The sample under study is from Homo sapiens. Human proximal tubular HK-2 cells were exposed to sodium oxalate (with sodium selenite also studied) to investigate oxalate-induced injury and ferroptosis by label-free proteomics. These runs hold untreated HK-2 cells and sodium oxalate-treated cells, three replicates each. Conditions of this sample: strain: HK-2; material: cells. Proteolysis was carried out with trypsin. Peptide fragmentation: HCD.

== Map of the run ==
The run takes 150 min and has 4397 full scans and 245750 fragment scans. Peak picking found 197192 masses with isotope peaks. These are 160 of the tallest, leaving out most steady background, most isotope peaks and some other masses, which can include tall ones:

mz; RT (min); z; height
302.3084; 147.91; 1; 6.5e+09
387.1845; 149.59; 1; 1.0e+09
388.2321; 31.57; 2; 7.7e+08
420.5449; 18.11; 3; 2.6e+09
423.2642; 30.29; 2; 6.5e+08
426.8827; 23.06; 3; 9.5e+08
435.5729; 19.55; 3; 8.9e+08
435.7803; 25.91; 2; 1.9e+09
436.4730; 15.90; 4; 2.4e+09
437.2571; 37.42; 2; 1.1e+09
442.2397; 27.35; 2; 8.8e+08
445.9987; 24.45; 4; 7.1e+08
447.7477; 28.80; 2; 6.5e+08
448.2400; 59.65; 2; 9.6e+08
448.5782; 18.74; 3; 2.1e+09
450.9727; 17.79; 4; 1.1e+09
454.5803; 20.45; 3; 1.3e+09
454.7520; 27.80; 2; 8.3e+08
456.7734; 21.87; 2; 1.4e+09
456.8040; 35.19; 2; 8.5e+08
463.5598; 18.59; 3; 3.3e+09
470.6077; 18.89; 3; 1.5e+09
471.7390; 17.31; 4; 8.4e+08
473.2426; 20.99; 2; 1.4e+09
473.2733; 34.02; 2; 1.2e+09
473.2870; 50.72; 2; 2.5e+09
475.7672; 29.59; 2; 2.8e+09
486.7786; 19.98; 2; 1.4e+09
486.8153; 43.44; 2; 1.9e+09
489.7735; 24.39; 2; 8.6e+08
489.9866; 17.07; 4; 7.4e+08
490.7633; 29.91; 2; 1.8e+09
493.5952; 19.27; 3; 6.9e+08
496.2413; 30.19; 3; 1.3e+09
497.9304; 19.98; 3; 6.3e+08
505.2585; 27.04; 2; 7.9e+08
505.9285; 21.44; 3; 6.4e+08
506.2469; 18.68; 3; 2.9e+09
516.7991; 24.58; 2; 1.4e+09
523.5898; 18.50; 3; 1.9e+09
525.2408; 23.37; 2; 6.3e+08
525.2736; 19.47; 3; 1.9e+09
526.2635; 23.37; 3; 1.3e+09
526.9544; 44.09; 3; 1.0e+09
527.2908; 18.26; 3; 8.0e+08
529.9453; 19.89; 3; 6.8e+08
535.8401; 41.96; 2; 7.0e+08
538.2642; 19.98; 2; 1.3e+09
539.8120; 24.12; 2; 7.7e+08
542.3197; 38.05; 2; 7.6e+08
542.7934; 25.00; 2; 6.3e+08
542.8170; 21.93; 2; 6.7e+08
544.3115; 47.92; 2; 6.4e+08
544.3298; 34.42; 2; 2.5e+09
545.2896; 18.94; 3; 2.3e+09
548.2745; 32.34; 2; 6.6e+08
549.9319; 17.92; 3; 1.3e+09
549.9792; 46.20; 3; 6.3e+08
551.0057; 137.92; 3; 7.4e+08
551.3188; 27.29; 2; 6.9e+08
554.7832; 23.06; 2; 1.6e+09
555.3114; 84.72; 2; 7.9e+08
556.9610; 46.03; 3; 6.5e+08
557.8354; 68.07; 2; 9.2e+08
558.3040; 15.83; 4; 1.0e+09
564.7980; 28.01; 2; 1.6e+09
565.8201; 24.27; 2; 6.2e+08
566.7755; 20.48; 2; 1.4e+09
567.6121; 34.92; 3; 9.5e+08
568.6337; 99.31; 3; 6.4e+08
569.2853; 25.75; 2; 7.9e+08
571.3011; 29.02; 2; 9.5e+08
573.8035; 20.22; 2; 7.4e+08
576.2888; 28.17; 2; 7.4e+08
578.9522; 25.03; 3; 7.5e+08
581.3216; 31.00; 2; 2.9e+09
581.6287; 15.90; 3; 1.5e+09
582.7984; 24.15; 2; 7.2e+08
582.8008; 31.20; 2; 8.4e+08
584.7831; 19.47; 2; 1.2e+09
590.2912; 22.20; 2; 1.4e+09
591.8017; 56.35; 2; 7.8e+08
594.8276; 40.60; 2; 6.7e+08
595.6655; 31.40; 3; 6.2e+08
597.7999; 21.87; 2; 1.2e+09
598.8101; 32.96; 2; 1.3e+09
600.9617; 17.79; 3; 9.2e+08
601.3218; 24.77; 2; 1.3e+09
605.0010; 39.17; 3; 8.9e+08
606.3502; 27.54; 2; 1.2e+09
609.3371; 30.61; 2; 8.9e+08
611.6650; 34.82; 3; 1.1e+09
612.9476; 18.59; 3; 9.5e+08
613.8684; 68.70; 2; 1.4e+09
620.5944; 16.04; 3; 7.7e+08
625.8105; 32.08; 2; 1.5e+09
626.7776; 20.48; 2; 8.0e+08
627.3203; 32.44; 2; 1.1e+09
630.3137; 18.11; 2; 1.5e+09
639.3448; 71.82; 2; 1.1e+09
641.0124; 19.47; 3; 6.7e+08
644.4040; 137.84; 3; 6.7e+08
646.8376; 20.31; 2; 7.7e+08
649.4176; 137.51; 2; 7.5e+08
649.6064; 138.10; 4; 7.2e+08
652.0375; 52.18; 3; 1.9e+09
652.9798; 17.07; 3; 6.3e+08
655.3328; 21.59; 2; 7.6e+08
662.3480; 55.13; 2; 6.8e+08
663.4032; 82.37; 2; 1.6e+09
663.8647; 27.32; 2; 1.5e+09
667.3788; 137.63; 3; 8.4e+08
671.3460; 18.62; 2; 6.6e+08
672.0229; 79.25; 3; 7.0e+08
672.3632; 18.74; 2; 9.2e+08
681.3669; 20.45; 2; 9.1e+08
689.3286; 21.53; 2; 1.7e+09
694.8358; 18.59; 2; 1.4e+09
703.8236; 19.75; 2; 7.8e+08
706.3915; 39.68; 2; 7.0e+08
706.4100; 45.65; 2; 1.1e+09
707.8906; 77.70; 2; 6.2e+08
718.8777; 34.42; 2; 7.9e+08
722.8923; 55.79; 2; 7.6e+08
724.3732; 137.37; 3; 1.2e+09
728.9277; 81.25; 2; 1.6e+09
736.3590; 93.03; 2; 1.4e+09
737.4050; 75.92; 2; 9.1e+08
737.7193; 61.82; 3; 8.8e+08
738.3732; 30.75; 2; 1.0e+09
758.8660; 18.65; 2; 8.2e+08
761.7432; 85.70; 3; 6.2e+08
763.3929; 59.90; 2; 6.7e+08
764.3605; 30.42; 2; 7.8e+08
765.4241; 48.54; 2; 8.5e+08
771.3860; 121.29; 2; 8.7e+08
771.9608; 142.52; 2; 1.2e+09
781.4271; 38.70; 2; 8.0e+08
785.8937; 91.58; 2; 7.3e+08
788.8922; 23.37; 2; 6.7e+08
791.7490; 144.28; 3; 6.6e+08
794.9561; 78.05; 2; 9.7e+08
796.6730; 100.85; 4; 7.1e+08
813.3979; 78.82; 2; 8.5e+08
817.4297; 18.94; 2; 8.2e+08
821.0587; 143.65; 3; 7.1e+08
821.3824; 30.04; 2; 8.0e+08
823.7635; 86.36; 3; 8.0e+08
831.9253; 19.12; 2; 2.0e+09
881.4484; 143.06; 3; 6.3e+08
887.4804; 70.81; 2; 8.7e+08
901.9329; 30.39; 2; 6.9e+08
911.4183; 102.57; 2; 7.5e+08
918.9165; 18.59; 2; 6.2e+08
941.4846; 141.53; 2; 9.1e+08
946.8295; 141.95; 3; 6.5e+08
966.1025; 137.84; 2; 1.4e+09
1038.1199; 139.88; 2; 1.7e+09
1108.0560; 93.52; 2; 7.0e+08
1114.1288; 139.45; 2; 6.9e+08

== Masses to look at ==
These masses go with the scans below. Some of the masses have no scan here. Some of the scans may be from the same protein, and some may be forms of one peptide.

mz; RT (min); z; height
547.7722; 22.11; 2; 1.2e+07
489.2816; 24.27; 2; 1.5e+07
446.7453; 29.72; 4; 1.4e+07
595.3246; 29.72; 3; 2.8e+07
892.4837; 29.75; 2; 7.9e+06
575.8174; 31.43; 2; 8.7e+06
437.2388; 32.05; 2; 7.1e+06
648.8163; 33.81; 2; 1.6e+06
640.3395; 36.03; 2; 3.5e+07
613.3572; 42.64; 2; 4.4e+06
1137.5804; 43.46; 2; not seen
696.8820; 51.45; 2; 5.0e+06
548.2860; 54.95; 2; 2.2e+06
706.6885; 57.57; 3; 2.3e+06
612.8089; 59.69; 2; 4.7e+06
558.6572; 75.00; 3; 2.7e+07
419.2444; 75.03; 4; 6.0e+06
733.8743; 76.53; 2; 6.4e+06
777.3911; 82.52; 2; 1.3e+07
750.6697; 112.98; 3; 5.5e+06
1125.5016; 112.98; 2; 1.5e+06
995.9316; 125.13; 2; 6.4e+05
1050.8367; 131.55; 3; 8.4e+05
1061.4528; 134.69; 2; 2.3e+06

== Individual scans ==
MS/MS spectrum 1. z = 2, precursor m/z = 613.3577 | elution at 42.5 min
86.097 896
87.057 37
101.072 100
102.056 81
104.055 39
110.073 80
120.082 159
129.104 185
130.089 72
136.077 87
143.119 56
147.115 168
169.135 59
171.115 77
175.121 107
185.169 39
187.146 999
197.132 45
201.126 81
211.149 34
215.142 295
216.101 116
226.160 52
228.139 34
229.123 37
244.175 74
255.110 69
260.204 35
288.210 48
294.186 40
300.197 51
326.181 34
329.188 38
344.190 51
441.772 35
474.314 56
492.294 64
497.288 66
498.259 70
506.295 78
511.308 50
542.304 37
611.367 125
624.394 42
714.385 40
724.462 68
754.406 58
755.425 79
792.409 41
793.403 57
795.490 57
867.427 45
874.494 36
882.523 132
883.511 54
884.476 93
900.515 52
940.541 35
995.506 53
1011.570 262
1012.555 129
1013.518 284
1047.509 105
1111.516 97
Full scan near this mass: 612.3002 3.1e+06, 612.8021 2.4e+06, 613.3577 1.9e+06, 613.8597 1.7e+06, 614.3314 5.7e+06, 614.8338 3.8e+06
Ions assigned: 86.097 = immonium L/I; 102.056 = immonium E; 110.073 = immonium H; 175.121 = y1; 187.146 = a2; 197.132 = b2-H2O; 215.142 = b2; 288.210 = y2; 300.197 = int. SVL; 474.314 = y4; 497.288 = y9-H2O²⁺; 611.367 = y5; 724.462 = y6; 795.490 = y7; 882.523 = y8; 1011.570 = y9
Possible sequences:
  TIESAIHSVLR (confidence 0.99)
Source protein: Isoform 4 of Inhibitor of nuclear factor kappa-B kinase-interacting protein (IKBIP, Q70UQ0-4)

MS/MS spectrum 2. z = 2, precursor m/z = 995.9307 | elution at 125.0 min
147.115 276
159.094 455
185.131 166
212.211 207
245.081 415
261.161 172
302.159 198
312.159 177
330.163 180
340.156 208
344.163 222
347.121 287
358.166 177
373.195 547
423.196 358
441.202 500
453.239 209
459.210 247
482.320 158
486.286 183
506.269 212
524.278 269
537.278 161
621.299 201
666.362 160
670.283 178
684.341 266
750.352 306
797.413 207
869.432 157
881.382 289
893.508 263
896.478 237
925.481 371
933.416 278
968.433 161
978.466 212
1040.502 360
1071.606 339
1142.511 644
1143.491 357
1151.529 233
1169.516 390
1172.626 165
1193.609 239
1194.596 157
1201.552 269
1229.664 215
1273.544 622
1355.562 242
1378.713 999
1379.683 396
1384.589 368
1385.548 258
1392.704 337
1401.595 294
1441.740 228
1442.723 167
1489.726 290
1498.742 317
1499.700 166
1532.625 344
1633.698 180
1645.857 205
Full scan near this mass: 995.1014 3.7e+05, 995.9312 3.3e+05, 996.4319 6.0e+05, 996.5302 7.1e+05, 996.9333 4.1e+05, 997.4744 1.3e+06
Ions assigned: 147.115 = y1; 245.081 = b2; 340.156 = b3-H2O; 358.166 = b3; 441.202 = b4-H2O; 459.210 = b4; 506.269 = y4; 621.299 = y5; 750.352 = y6; 881.382 = y7; 1142.511 = y9; 1273.544 = y10; 1384.589 = y11-NH3; 1401.595 = y11; 1532.625 = y12; 1633.698 = y13
Possible sequences:
  EDLTMQMFNMEDDMLK (confidence 0.99)
Source protein: Isoform 4 of Inhibitor of nuclear factor kappa-B kinase-interacting protein (IKBIP, Q70UQ0-4)

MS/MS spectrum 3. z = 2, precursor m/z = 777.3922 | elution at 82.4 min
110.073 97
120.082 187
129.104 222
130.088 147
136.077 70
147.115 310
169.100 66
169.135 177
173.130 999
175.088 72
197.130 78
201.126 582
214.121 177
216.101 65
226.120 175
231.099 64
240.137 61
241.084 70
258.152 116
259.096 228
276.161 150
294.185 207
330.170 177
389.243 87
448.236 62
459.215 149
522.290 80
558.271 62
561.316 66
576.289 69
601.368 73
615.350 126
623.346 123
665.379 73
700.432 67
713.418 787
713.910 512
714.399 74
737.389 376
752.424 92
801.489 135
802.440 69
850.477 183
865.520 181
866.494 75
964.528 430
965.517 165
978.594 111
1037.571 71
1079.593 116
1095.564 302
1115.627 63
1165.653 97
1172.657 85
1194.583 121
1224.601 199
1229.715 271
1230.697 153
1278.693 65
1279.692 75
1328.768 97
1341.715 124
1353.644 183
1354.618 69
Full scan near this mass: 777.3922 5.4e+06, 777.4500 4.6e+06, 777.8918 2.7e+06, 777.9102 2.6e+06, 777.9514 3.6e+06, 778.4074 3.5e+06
Ions assigned: 120.082 = immonium F; 129.104 = y1-H2O; 130.088 = y1-NH3; 147.115 = y1; 173.130 = a2; 201.126 = b2; 216.101 = int. NT; 231.099 = int. EE-CO; 241.084 = int. EE-H2O; 259.096 = int. EE; 294.185 = y2; 330.170 = b3; 459.215 = b4; 522.290 = y4; 623.346 = y5; 737.389 = y6; 850.477 = y7; 964.528 = y8; 1095.564 = y9; 1224.601 = y10; 1353.644 = y11
Possible sequences:
  SLEEMNINTDIFK (confidence 0.99)
Source protein: Isoform 4 of Inhibitor of nuclear factor kappa-B kinase-interacting protein (IKBIP, Q70UQ0-4)
Probable second peptide in the scan: GAPVGGHILSYLLEK [z=2] - 226.120 = b3; 276.161 = y2; 389.243 = y3; 752.424 = y6; 978.594 = y8; 1165.653 = b12; 1328.768 = y12

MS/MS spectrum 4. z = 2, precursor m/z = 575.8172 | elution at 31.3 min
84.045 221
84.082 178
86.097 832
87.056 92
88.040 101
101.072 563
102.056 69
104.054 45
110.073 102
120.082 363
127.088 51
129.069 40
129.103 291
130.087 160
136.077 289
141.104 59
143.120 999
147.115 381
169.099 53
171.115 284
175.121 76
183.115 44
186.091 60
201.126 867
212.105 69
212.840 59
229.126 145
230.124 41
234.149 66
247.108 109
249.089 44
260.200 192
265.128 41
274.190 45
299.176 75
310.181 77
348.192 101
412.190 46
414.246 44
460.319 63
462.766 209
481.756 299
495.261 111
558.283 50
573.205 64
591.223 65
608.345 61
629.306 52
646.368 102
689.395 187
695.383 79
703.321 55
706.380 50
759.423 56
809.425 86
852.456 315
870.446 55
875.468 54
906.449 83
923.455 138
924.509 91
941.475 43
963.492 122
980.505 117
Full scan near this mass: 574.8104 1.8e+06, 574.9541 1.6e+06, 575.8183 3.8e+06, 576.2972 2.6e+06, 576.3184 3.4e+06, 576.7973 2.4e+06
Ions assigned: 84.045 = immonium Q-NH3; 84.082 = immonium K-NH3; 86.097 = immonium L/I; 87.056 = immonium N; 88.040 = immonium D; 101.072 = immonium Q; 129.103 = y1-H2O; 130.087 = y1-NH3; 136.077 = immonium Y; 143.120 = a2; 147.115 = y1; 171.115 = b2; 183.115 = int. SI-H2O; 201.126 = int. SI; 260.200 = y2; 299.176 = b3; 460.319 = y4; 481.756 = y8-H2O²⁺; 689.395 = y6; 852.456 = y7; 963.492 = y8-NH3
Possible sequences:
  GIQYDNSILK (confidence 0.99)
Source protein: Isoform 4 of Inhibitor of nuclear factor kappa-B kinase-interacting protein (IKBIP, Q70UQ0-4)

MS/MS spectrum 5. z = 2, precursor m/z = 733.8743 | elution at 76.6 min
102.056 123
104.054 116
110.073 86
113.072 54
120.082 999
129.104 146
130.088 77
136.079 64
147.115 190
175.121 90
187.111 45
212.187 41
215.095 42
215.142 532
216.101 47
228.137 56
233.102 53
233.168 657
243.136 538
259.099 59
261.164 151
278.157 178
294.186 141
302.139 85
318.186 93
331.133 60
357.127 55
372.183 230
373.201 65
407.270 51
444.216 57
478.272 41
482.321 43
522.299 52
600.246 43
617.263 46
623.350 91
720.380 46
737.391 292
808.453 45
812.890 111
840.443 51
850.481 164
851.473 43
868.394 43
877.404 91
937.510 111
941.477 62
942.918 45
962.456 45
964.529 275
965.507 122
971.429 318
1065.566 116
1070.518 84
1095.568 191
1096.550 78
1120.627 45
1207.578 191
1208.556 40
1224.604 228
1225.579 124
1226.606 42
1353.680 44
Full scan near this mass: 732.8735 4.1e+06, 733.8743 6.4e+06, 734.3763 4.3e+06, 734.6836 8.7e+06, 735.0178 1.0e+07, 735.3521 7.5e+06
Compared with scan 3, this peptide measures about 87.04 Da lighter. Shared peaks include that scan's y2, y4, y5, y6, y7, y8, y9 and y10. Shifted by that mass: scan 3's b3 to 243.136 (b2 here), b4 to 372.183 (b3 here).
Ions assigned: 102.056 = immonium E; 104.054 = immonium M; 120.082 = immonium F; 129.104 = y1-H2O; 130.088 = y1-NH3; 147.115 = y1; 215.142 = a2; 216.101 = int. NT; 228.137 = int. NI; 233.168 = int. IF-CO; 243.136 = b2; 261.164 = int. IF; 294.186 = y2; 372.183 = b3; 407.270 = y3; 444.216 = int. INTD; 522.299 = y4; 600.246 = b5-NH3; 617.263 = b5; 623.350 = y5; 737.391 = y6; 850.481 = y7; 964.529 = y8; 1095.568 = y9; 1207.578 = y10-NH3; 1224.604 = y10
Possible sequences:
  LEEMNINTDIFK (confidence 0.99)
Source protein: Isoform 4 of Inhibitor of nuclear factor kappa-B kinase-interacting protein (IKBIP, Q70UQ0-4)

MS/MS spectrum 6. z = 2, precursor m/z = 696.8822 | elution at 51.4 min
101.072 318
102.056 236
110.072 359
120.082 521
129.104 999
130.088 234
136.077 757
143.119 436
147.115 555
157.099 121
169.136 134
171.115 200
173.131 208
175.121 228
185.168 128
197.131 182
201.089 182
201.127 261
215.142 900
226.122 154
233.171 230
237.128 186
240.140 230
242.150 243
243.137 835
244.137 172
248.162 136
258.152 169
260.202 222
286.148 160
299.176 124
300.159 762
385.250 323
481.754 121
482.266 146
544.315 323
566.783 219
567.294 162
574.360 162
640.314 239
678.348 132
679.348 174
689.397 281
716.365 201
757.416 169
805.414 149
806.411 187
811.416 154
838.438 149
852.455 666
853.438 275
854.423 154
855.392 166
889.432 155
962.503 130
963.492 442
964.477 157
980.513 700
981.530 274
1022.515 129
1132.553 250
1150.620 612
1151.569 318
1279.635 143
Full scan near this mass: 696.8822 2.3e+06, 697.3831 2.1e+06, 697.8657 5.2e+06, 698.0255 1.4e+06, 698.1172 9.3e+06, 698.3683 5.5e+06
Relative to scan 4, the neutral mass is about 242.13 Da heavier. The peaks in common include scan 4's y1, y2, y6 and y7.
Ions assigned: 101.072 = immonium Q; 102.056 = immonium E; 129.104 = y1-H2O; 130.088 = y1-NH3; 136.077 = immonium Y; 143.119 = int. GI-CO; 147.115 = y1; 171.115 = int. GI; 173.131 = int. SI-CO; 201.127 = int. SI; 215.142 = a2; 243.137 = b2; 260.202 = y2; 299.176 = int. GIQ; 300.159 = b3; 481.754 = y8-H2O²⁺; 567.294 = y10-NH3²⁺; 574.360 = y5; 689.397 = y6; 852.455 = y7; 962.503 = y8-H2O; 963.492 = y8-NH3; 980.513 = y8; 1150.620 = y10
Possible sequences:
  LEGIQYDNSILK (confidence 0.99)
Source protein: Isoform 4 of Inhibitor of nuclear factor kappa-B kinase-interacting protein (IKBIP, Q70UQ0-4)

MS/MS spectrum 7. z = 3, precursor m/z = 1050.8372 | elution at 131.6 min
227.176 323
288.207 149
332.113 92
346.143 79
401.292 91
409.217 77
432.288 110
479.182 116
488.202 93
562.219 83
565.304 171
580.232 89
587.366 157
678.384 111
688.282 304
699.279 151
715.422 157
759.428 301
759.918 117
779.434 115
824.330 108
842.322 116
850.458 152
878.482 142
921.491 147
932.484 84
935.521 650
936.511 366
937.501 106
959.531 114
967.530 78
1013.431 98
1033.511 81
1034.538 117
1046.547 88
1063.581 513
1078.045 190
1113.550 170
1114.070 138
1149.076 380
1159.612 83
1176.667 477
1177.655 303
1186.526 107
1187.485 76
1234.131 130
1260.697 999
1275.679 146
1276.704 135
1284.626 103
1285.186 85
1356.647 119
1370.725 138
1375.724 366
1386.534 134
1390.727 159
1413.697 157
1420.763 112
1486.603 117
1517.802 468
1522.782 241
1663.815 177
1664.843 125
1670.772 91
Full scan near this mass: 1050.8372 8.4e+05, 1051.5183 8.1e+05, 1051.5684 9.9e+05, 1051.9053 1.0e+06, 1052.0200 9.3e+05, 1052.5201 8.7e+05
Ions assigned: 288.207 = y2; 332.113 = int. DTD; 401.292 = y3; 587.366 = y4; 688.282 = b6; 715.422 = y5; 878.482 = y6; 935.521 = y7; 1013.431 = b9; 1046.547 = y8-NH3; 1063.581 = y8; 1159.612 = y9-NH3; 1176.667 = y9; 1386.534 = b12; 1390.727 = y11; 1663.815 = y14
Possible sequences:
  DGEEKEPPMEEDVGDTDVLQGYQWLLR isolated at M+2 (confidence 0.99)
Source protein: Integrator complex subunit 1 (INTS1, Q8N201)

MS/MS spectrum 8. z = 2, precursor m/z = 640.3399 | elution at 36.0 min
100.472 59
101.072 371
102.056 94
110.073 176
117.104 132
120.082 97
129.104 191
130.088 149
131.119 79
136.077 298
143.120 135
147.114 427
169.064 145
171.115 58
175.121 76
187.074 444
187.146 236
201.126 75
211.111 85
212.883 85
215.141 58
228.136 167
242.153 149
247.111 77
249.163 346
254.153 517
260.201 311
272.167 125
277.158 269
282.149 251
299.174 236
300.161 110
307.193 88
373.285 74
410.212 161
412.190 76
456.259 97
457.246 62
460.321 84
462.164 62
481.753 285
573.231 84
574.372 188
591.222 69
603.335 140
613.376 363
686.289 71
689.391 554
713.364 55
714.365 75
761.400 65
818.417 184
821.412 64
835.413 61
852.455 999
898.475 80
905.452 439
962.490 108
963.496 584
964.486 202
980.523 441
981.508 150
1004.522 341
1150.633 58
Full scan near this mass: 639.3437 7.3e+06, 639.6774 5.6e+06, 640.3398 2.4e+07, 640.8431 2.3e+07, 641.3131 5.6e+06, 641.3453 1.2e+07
Compared with scan 6, the neutral mass is about 113.08 Da lighter. Recurring here: that scan's y1, y2, y5, y6, y7, y8 and y10. Moved by the same mass: that scan's b3 to 187.074 (b2 here).
Ions assigned: 101.072 = immonium Q; 102.056 = a1; 129.104 = y1-H2O; 130.088 = y1-NH3; 136.077 = immonium Y; 143.120 = int. GI-CO; 147.114 = y1; 169.064 = b2-H2O; 171.115 = int. GI; 187.074 = b2; 201.126 = int. SI; 242.153 = int. IQ; 260.201 = y2; 272.167 = a3; 282.149 = b3-H2O; 299.174 = int. GIQ; 300.161 = b3; 373.285 = y3; 410.212 = b4-H2O; 460.321 = y4; 481.753 = y8-H2O²⁺; 574.372 = y5; 689.391 = y6; 852.455 = y7; 962.490 = y8-H2O; 963.496 = y8-NH3; 980.523 = y8; 1150.633 = y10
Possible sequences:
  EGIQYDNSILK (confidence 0.99)
Source protein: Isoform 4 of Inhibitor of nuclear factor kappa-B kinase-interacting protein (IKBIP, Q70UQ0-4)

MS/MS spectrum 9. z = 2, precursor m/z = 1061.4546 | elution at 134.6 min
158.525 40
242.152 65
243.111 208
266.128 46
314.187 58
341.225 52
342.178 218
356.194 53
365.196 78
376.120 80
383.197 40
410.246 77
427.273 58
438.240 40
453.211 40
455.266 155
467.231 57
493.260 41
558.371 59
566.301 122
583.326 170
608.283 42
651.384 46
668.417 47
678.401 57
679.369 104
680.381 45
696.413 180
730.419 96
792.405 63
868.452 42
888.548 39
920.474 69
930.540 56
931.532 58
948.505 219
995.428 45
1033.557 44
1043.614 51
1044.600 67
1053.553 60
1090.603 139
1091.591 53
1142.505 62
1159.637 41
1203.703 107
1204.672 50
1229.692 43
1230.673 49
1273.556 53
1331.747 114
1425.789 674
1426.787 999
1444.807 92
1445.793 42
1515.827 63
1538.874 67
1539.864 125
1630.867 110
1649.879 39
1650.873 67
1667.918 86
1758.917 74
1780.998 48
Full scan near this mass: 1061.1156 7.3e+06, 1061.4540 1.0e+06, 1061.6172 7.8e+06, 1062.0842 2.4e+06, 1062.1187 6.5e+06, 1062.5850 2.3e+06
Ions assigned: 376.120 = b3; 995.428 = y8; 1142.505 = y9
Possible sequences:
  MEDLTMQMFNMEDDMLK (confidence 0.60)
Source protein: Isoform 4 of Inhibitor of nuclear factor kappa-B kinase-interacting protein (IKBIP, Q70UQ0-4), if the peptide is right

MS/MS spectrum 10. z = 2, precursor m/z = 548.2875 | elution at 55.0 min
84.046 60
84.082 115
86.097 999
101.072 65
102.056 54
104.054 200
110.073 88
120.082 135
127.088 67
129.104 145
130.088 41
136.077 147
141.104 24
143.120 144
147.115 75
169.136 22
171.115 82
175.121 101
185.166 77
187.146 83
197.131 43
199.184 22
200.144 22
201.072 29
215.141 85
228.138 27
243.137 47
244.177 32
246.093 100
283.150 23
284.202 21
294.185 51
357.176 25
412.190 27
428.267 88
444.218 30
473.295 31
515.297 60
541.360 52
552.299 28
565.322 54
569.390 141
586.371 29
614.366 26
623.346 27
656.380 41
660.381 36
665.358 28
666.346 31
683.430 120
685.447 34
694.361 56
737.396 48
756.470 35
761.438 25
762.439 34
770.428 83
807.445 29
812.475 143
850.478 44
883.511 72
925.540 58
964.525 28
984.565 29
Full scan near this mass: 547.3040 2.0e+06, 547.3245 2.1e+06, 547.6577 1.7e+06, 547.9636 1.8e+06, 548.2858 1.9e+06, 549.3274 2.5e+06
Relative to scan 5, the neutral mass is about 371.17 Da lighter. The peaks in common include that scan's y1, y2, y5, y6, y7 and y8. Moved by the same mass: scan 5's b5 to 246.093 (b2 here).
Ions assigned: 84.082 = immonium K-NH3; 86.097 = immonium L/I; 104.054 = immonium M; 120.082 = immonium F; 129.104 = y1-H2O; 130.088 = y1-NH3; 147.115 = y1; 246.093 = b2; 294.185 = y2; 444.218 = int. INTD; 623.346 = y5; 737.396 = y6; 850.478 = y7; 964.525 = y8
Possible sequences:
  MNINTDIFK (confidence 0.90)
Source protein: Isoform 4 of Inhibitor of nuclear factor kappa-B kinase-interacting protein (IKBIP, Q70UQ0-4)

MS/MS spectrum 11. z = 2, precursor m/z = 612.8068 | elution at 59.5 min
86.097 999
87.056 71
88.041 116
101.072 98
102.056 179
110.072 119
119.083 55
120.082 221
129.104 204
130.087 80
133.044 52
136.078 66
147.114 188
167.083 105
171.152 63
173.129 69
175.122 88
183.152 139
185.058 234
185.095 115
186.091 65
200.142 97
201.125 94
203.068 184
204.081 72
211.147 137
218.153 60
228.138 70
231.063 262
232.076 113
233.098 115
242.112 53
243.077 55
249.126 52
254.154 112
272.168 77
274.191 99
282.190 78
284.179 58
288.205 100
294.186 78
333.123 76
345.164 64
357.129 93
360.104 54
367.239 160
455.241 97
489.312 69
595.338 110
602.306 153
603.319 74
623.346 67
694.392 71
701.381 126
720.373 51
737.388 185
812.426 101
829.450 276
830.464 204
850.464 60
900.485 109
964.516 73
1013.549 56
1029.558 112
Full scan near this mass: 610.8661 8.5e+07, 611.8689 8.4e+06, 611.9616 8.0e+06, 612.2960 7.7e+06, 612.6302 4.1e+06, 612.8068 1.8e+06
Relative to scan 10, the neutral mass is about 129.04 Da heavier. Shared peaks include that scan's y1, y2, y5, y6, y7 and y8.
Ions assigned: 86.097 = immonium L/I; 87.056 = immonium N; 88.041 = immonium D; 102.056 = a1; 120.082 = immonium F; 129.104 = y1-H2O; 130.087 = y1-NH3; 147.114 = y1; 233.098 = a2; 294.186 = y2; 357.129 = b3-H2O; 623.346 = y5; 737.388 = y6; 850.464 = y7; 964.516 = y8
Possible sequences:
  EMNINTDIFK (confidence 0.95)
Source protein: Isoform 4 of Inhibitor of nuclear factor kappa-B kinase-interacting protein (IKBIP, Q70UQ0-4)

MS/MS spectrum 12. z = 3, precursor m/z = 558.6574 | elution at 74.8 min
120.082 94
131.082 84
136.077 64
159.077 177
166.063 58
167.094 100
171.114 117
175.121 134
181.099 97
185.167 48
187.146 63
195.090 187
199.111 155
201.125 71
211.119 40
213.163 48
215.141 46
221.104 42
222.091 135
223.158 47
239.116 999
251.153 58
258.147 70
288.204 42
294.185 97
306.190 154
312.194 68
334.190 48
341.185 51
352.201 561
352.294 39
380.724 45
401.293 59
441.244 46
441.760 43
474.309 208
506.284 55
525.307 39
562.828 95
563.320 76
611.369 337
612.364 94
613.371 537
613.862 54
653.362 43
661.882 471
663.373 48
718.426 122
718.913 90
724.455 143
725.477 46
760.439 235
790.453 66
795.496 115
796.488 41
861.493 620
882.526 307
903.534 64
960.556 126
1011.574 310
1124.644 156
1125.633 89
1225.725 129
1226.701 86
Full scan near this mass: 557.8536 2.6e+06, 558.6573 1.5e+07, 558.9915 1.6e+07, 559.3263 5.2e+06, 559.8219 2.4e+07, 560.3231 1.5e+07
Relative to scan 1, the neutral mass is about 448.25 Da heavier. Recurring here: that scan's y1, y2, y4, y5, y6, y7, y8 and y9.
Ions assigned: 131.082 = int. SA-CO; 159.077 = int. SA; 171.114 = int. PT-CO; 175.121 = y1; 181.099 = int. PT-H2O; 185.167 = int. VL-CO; 187.146 = int. TI-CO; 199.111 = int. PT; 211.119 = a2; 213.163 = int. VL; 215.141 = int. TI; 221.104 = b2-H2O; 223.158 = int. HL-CO; 239.116 = b2; 251.153 = int. HL; 288.204 = y2; 294.185 = int. LPT-H2O; 306.190 = y5²⁺; 312.194 = int. LPT; 334.190 = b3-H2O; 352.201 = b3; 441.760 = y8²⁺; 474.309 = y4; 506.284 = y9²⁺; 562.828 = y10²⁺; 611.369 = y5; 653.362 = y12-NH3²⁺; 661.882 = y12²⁺; 718.426 = y13²⁺; 724.455 = y6; 795.496 = y7; 882.526 = y8; 1011.574 = y9; 1124.644 = y10; 1225.725 = y11
Possible sequences:
  THLPTIESAIHSVLR (confidence 0.99)
Source protein: Isoform 4 of Inhibitor of nuclear factor kappa-B kinase-interacting protein (IKBIP, Q70UQ0-4)

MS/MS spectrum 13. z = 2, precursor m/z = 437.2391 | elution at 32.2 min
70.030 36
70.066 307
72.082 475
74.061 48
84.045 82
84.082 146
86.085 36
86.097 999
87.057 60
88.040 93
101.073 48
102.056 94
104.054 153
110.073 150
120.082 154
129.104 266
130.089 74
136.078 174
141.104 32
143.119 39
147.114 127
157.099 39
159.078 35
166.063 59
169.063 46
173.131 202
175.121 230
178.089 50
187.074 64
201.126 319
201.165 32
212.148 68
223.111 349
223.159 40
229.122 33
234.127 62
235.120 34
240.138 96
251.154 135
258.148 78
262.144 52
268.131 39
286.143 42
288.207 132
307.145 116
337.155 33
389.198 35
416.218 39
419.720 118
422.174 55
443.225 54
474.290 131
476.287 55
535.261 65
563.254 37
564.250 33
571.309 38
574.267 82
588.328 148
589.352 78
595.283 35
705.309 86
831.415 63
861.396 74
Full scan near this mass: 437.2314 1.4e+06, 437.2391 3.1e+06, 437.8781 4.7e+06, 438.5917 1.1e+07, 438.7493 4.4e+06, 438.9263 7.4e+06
Ions assigned: 72.082 = immonium V; 84.045 = immonium E-H2O; 86.097 = immonium L/I; 87.057 = immonium N; 102.056 = a1; 159.078 = a2; 169.063 = b2-H2O; 175.121 = y1; 187.074 = b2; 258.148 = a3; 268.131 = b3-H2O; 286.143 = b3; 288.207 = y2; 474.290 = y3; 571.309 = y4-NH3; 588.328 = y4
Possible sequences:
  EGVNWLR (confidence 0.95)
Source protein: Charged multivesicular body protein 1a (CHMP1A, Q9HD42)

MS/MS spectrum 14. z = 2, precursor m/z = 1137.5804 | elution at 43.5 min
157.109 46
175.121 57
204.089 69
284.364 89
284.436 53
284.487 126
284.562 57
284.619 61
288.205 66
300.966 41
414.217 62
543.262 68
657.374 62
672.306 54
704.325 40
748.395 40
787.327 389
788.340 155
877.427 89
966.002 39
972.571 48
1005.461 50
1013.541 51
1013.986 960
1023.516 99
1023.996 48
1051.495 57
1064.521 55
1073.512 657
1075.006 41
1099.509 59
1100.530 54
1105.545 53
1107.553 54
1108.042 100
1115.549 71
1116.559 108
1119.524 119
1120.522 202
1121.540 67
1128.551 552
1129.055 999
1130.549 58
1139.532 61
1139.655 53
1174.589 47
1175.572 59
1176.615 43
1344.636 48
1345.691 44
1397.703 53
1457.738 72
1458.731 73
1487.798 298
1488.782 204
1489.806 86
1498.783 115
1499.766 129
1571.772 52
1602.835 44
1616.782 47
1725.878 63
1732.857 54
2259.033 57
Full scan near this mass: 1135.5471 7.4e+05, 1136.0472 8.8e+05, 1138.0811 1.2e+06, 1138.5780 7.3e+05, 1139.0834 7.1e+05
Ions assigned: 414.217 = b3; 543.262 = b4; 672.306 = b5; 748.395 = y7; 787.327 = b6; 877.427 = y8; 1005.461 = b17-NH3²⁺; 1013.986 = b17²⁺; 1064.521 = b18²⁺; 1105.545 = y10; 1128.551 = precursor-H2O²⁺; 1129.055 = precursor-NH3²⁺; 1397.703 = b11; 1487.798 = y13; 1602.835 = y14
Possible sequences:
  RQEEEDLLRVEEQLGSDTK (confidence 0.99)
Source protein: Isoform 4 of Inhibitor of nuclear factor kappa-B kinase-interacting protein (IKBIP, Q70UQ0-4)

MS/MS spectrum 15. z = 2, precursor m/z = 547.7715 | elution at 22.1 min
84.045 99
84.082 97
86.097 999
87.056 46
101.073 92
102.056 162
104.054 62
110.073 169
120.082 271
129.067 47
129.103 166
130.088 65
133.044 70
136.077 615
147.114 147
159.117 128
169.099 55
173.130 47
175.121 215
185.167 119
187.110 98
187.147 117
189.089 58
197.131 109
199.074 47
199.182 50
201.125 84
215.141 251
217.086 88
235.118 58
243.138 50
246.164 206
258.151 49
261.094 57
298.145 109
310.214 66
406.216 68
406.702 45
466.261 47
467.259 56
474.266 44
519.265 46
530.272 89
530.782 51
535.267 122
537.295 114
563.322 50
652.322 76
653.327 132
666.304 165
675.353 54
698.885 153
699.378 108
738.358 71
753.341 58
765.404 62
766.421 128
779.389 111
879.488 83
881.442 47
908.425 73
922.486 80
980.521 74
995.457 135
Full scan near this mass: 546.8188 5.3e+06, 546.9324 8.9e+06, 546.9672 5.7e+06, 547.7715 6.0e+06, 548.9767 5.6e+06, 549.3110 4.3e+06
Ions assigned: 84.045 = immonium E-H2O; 84.082 = immonium K-NH3; 86.097 = immonium L/I; 101.073 = immonium Q; 102.056 = immonium E; 104.054 = immonium M; 129.103 = y1-H2O; 130.088 = y1-NH3; 147.114 = y1; 159.117 = a2; 169.099 = b2-H2O; 187.110 = b2; 258.151 = y2-NH3; 298.145 = b3-H2O; 406.216 = y3; 535.267 = y4; 666.304 = y5; 779.389 = y6; 908.425 = y7; 995.457 = y8
Possible sequences:
  VSEIMEMQK (confidence 0.99)
Source protein: Isoform 4 of Inhibitor of nuclear factor kappa-B kinase-interacting protein (IKBIP, Q70UQ0-4)

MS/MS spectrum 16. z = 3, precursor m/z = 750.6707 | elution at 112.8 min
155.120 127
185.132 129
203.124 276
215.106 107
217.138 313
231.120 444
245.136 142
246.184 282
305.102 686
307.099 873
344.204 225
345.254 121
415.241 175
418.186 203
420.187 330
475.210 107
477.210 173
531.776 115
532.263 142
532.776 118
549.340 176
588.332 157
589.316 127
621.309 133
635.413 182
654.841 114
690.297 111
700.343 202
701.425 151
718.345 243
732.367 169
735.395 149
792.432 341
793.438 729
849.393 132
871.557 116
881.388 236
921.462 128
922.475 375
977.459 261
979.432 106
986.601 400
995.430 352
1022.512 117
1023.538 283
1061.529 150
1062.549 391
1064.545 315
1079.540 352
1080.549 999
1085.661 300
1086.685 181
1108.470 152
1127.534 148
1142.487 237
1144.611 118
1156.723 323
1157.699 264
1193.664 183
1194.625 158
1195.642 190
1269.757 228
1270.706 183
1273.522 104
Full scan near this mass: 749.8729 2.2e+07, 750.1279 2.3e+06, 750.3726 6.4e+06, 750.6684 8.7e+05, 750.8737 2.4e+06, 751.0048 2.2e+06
Relative to scan 2, this peptide measures about 259.14 Da heavier. Recurring here: that scan's y7, y9 and y10. Shifted by that mass: that scan's b4 to 718.345 (b6 here).
Ions assigned: 700.343 = b6-H2O; 718.345 = b6; 849.393 = b7; 881.388 = y7; 977.459 = b8; 995.430 = y8; 1108.470 = b9; 1142.487 = y9; 1273.522 = y10
Possible sequences:
  KMEDLTMQMFNMEDDMLK (confidence 0.90)
Source protein: Isoform 4 of Inhibitor of nuclear factor kappa-B kinase-interacting protein (IKBIP, Q70UQ0-4)

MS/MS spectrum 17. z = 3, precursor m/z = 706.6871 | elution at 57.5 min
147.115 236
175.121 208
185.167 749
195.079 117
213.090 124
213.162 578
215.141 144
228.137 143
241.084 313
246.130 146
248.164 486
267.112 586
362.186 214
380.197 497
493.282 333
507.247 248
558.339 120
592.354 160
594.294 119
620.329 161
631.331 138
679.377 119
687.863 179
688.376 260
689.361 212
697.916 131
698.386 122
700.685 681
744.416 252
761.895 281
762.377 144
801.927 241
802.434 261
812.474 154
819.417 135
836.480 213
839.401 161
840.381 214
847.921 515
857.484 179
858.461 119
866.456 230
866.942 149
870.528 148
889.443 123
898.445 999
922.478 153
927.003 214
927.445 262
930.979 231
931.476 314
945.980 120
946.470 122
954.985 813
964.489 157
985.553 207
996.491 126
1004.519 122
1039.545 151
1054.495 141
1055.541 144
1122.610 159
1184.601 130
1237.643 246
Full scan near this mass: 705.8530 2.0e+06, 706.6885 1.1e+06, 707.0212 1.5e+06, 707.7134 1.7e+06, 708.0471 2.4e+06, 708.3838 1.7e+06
Ions assigned: 147.115 = y1; 241.084 = b2-NH3; 248.164 = y2; 507.247 = y5; 620.329 = y6; 631.331 = y11²⁺; 687.863 = y12²⁺; 700.685 = precursor-H2O³⁺; 744.416 = y13²⁺; 801.927 = y14²⁺; 802.434 = y14²⁺ iso1; 839.401 = b7-H2O; 840.381 = b7-NH3; 866.456 = y15²⁺; 927.445 = b16-NH3²⁺; 930.979 = y16²⁺; 931.476 = y16²⁺ iso1; 996.491 = b8-NH3
Possible sequences:
  QEEEDLLRVEEQLGSDTK (confidence 0.99)
Source protein: Isoform 4 of Inhibitor of nuclear factor kappa-B kinase-interacting protein (IKBIP, Q70UQ0-4)

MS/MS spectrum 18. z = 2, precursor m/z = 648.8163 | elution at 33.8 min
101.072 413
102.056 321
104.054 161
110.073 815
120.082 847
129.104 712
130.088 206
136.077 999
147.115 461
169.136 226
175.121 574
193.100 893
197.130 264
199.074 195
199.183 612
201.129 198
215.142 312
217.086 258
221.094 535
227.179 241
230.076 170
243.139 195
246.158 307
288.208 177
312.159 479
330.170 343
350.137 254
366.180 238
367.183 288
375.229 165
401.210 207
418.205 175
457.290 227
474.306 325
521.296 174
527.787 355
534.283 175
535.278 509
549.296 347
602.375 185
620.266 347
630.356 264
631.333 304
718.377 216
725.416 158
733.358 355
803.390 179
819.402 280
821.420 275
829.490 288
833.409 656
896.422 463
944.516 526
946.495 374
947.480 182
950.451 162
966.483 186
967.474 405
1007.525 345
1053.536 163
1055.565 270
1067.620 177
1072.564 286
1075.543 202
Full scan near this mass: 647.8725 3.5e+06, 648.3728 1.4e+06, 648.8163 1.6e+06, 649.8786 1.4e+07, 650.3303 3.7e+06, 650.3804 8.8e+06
Ions assigned: 136.077 = immonium Y; 175.121 = y1; 199.074 = b2-H2O; 217.086 = b2; 246.158 = y2; 312.159 = b3-H2O; 330.170 = b3; 367.183 = y7²⁺; 401.210 = b4; 418.205 = y4; 620.266 = y6; 733.358 = y7; 896.422 = y8; 950.451 = y9-NH3; 967.474 = y9
Possible sequences:
  DTLAYLSDGDAR (confidence 0.99)
Source protein: ATPase WRNIP1 (WRNIP1, Q96S55)

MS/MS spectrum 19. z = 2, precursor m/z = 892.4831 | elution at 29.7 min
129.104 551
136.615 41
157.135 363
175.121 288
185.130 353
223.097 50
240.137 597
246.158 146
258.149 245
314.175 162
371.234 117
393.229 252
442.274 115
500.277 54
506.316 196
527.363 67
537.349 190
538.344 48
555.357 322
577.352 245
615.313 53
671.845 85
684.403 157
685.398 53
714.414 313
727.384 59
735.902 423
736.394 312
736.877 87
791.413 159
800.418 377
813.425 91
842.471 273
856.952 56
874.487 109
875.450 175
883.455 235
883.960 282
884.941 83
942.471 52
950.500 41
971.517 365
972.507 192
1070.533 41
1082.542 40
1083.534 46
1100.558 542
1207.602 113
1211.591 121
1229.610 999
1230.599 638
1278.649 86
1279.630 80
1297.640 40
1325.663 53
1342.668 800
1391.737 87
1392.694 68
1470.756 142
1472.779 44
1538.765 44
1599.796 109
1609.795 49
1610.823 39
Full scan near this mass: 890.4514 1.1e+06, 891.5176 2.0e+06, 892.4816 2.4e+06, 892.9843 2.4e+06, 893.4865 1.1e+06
Ions assigned: 157.135 = a2; 175.121 = y1; 185.130 = b2; 240.137 = int. EK-H2O; 246.158 = y2; 258.149 = int. EK; 314.175 = b3; 371.234 = int. IEK; 393.229 = y3; 442.274 = b4; 500.277 = int. EKLE; 506.316 = y4; 527.363 = a5; 537.349 = b5-H2O; 555.357 = b5; 577.352 = y5; 615.313 = y10²⁺; 671.845 = y11²⁺; 684.403 = b6; 714.414 = y6; 727.384 = y12-NH3²⁺; 735.902 = y12²⁺; 791.413 = y13-H2O²⁺; 800.418 = y13²⁺; 813.425 = b7; 842.471 = y7; 856.952 = y14²⁺; 883.455 = precursor-H2O²⁺; 883.960 = precursor-NH3²⁺; 942.471 = b8; 971.517 = y8; 1070.533 = b9; 1082.542 = y9-H2O; 1083.534 = y9-NH3; 1100.558 = y9; 1207.602 = b10; 1211.591 = y10-H2O; 1229.610 = y10; 1278.649 = b11; 1325.663 = y11-NH3; 1342.668 = y11; 1391.737 = b12; 1470.756 = y12; 1538.765 = b13; 1599.796 = y13; 1609.795 = b14
Possible sequences:
  AIEKLEEEQHALFAR (confidence 0.99)
Source protein: Isoform 4 of Inhibitor of nuclear factor kappa-B kinase-interacting protein (IKBIP, Q70UQ0-4)

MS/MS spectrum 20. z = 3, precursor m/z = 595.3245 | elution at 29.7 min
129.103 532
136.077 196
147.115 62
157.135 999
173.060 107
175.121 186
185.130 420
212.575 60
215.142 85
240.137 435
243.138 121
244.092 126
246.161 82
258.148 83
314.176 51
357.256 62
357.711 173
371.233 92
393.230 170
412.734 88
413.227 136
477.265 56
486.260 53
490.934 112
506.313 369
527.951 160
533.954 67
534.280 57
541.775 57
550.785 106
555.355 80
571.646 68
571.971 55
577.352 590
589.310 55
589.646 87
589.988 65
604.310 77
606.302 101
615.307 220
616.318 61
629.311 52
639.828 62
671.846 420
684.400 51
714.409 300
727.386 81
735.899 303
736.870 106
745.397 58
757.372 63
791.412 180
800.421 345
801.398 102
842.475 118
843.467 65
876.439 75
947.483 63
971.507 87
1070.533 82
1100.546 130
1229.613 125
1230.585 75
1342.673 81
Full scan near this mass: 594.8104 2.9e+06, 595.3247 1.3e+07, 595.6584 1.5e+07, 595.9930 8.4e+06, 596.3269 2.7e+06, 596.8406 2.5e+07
Same neutral mass as scan 19, in a different charge state and at about the same time. Recurring here: that scan's y8, y9, y10, y10²⁺, y11, y11²⁺, y12²⁺ and y13²⁺.
Ions assigned: 157.135 = a2; 175.121 = y1; 185.130 = b2; 215.142 = int. IE-CO; 240.137 = int. EK-H2O; 243.138 = int. IE; 246.161 = y2; 258.148 = int. EK; 314.176 = b3; 357.711 = y6²⁺; 371.233 = int. IEK; 393.230 = y3; 413.227 = y7-NH3²⁺; 477.265 = y8-H2O²⁺; 486.260 = y8²⁺; 490.934 = y12³⁺; 506.313 = y4; 541.775 = y9-H2O²⁺; 550.785 = y9²⁺; 555.355 = b5; 571.646 = y14³⁺; 577.352 = y5; 589.310 = precursor-H2O³⁺; 589.646 = precursor-NH3³⁺; 604.310 = b10²⁺; 606.302 = y10-H2O²⁺; 615.307 = y10²⁺; 639.828 = b11²⁺; 671.846 = y11²⁺; 684.400 = b6; 714.409 = y6; 727.386 = y12-NH3²⁺; 735.899 = y12²⁺; 791.412 = y13-H2O²⁺; 800.421 = y13²⁺; 842.475 = y7; 971.507 = y8; 1070.533 = b9; 1100.546 = y9; 1229.613 = y10; 1342.673 = y11
Possible sequences:
  AIEKLEEEQHALFAR (confidence 0.99)
Source protein: Isoform 4 of Inhibitor of nuclear factor kappa-B kinase-interacting protein (IKBIP, Q70UQ0-4)

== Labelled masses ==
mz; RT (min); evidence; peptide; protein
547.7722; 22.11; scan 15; VSEIMEMQK; IKBIP
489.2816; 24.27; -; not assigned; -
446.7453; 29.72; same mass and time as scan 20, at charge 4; AIEKLEEEQHALFAR; IKBIP
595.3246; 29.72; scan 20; AIEKLEEEQHALFAR; IKBIP
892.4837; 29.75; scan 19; AIEKLEEEQHALFAR; IKBIP
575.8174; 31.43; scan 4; GIQYDNSILK; IKBIP
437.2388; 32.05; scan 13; EGVNWLR; CHMP1A
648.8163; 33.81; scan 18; DTLAYLSDGDAR; WRNIP1
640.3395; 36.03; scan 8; EGIQYDNSILK; IKBIP
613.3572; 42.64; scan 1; TIESAIHSVLR; IKBIP
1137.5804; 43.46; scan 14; RQEEEDLLRVEEQLGSDTK; IKBIP
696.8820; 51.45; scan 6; LEGIQYDNSILK; IKBIP
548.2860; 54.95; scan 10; MNINTDIFK; IKBIP
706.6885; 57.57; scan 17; QEEEDLLRVEEQLGSDTK; IKBIP
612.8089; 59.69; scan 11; EMNINTDIFK; IKBIP
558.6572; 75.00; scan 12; THLPTIESAIHSVLR; IKBIP
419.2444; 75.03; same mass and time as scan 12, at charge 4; THLPTIESAIHSVLR; IKBIP
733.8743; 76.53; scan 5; LEEMNINTDIFK; IKBIP
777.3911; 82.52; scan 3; SLEEMNINTDIFK; IKBIP
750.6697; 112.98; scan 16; KMEDLTMQMFNMEDDMLK; IKBIP
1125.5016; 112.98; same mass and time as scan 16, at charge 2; KMEDLTMQMFNMEDDMLK; IKBIP
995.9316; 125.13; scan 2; EDLTMQMFNMEDDMLK; IKBIP
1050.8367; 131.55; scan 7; DGEEKEPPMEEDVGDTDVLQGYQWLLR isolated at M+2; INTS1
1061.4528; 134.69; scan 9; MEDLTMQMFNMEDDMLK (uncertain); IKBIP, if the peptide is right

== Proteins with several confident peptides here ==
- Scans 1, 2, 3, 4, 5, 6, 8, 10, 11, 12, 14, 15, 16, 17, 19 and 20: 15 peptides of Isoform 4 of Inhibitor of nuclear factor kappa-B kinase-interacting protein (IKBIP, Q70UQ0-4). These scans cover residues 162-174, 218-251, 271-285, 296-313, 315-323 and 325-336 of its 377 residues. Scan 9 may belong here too.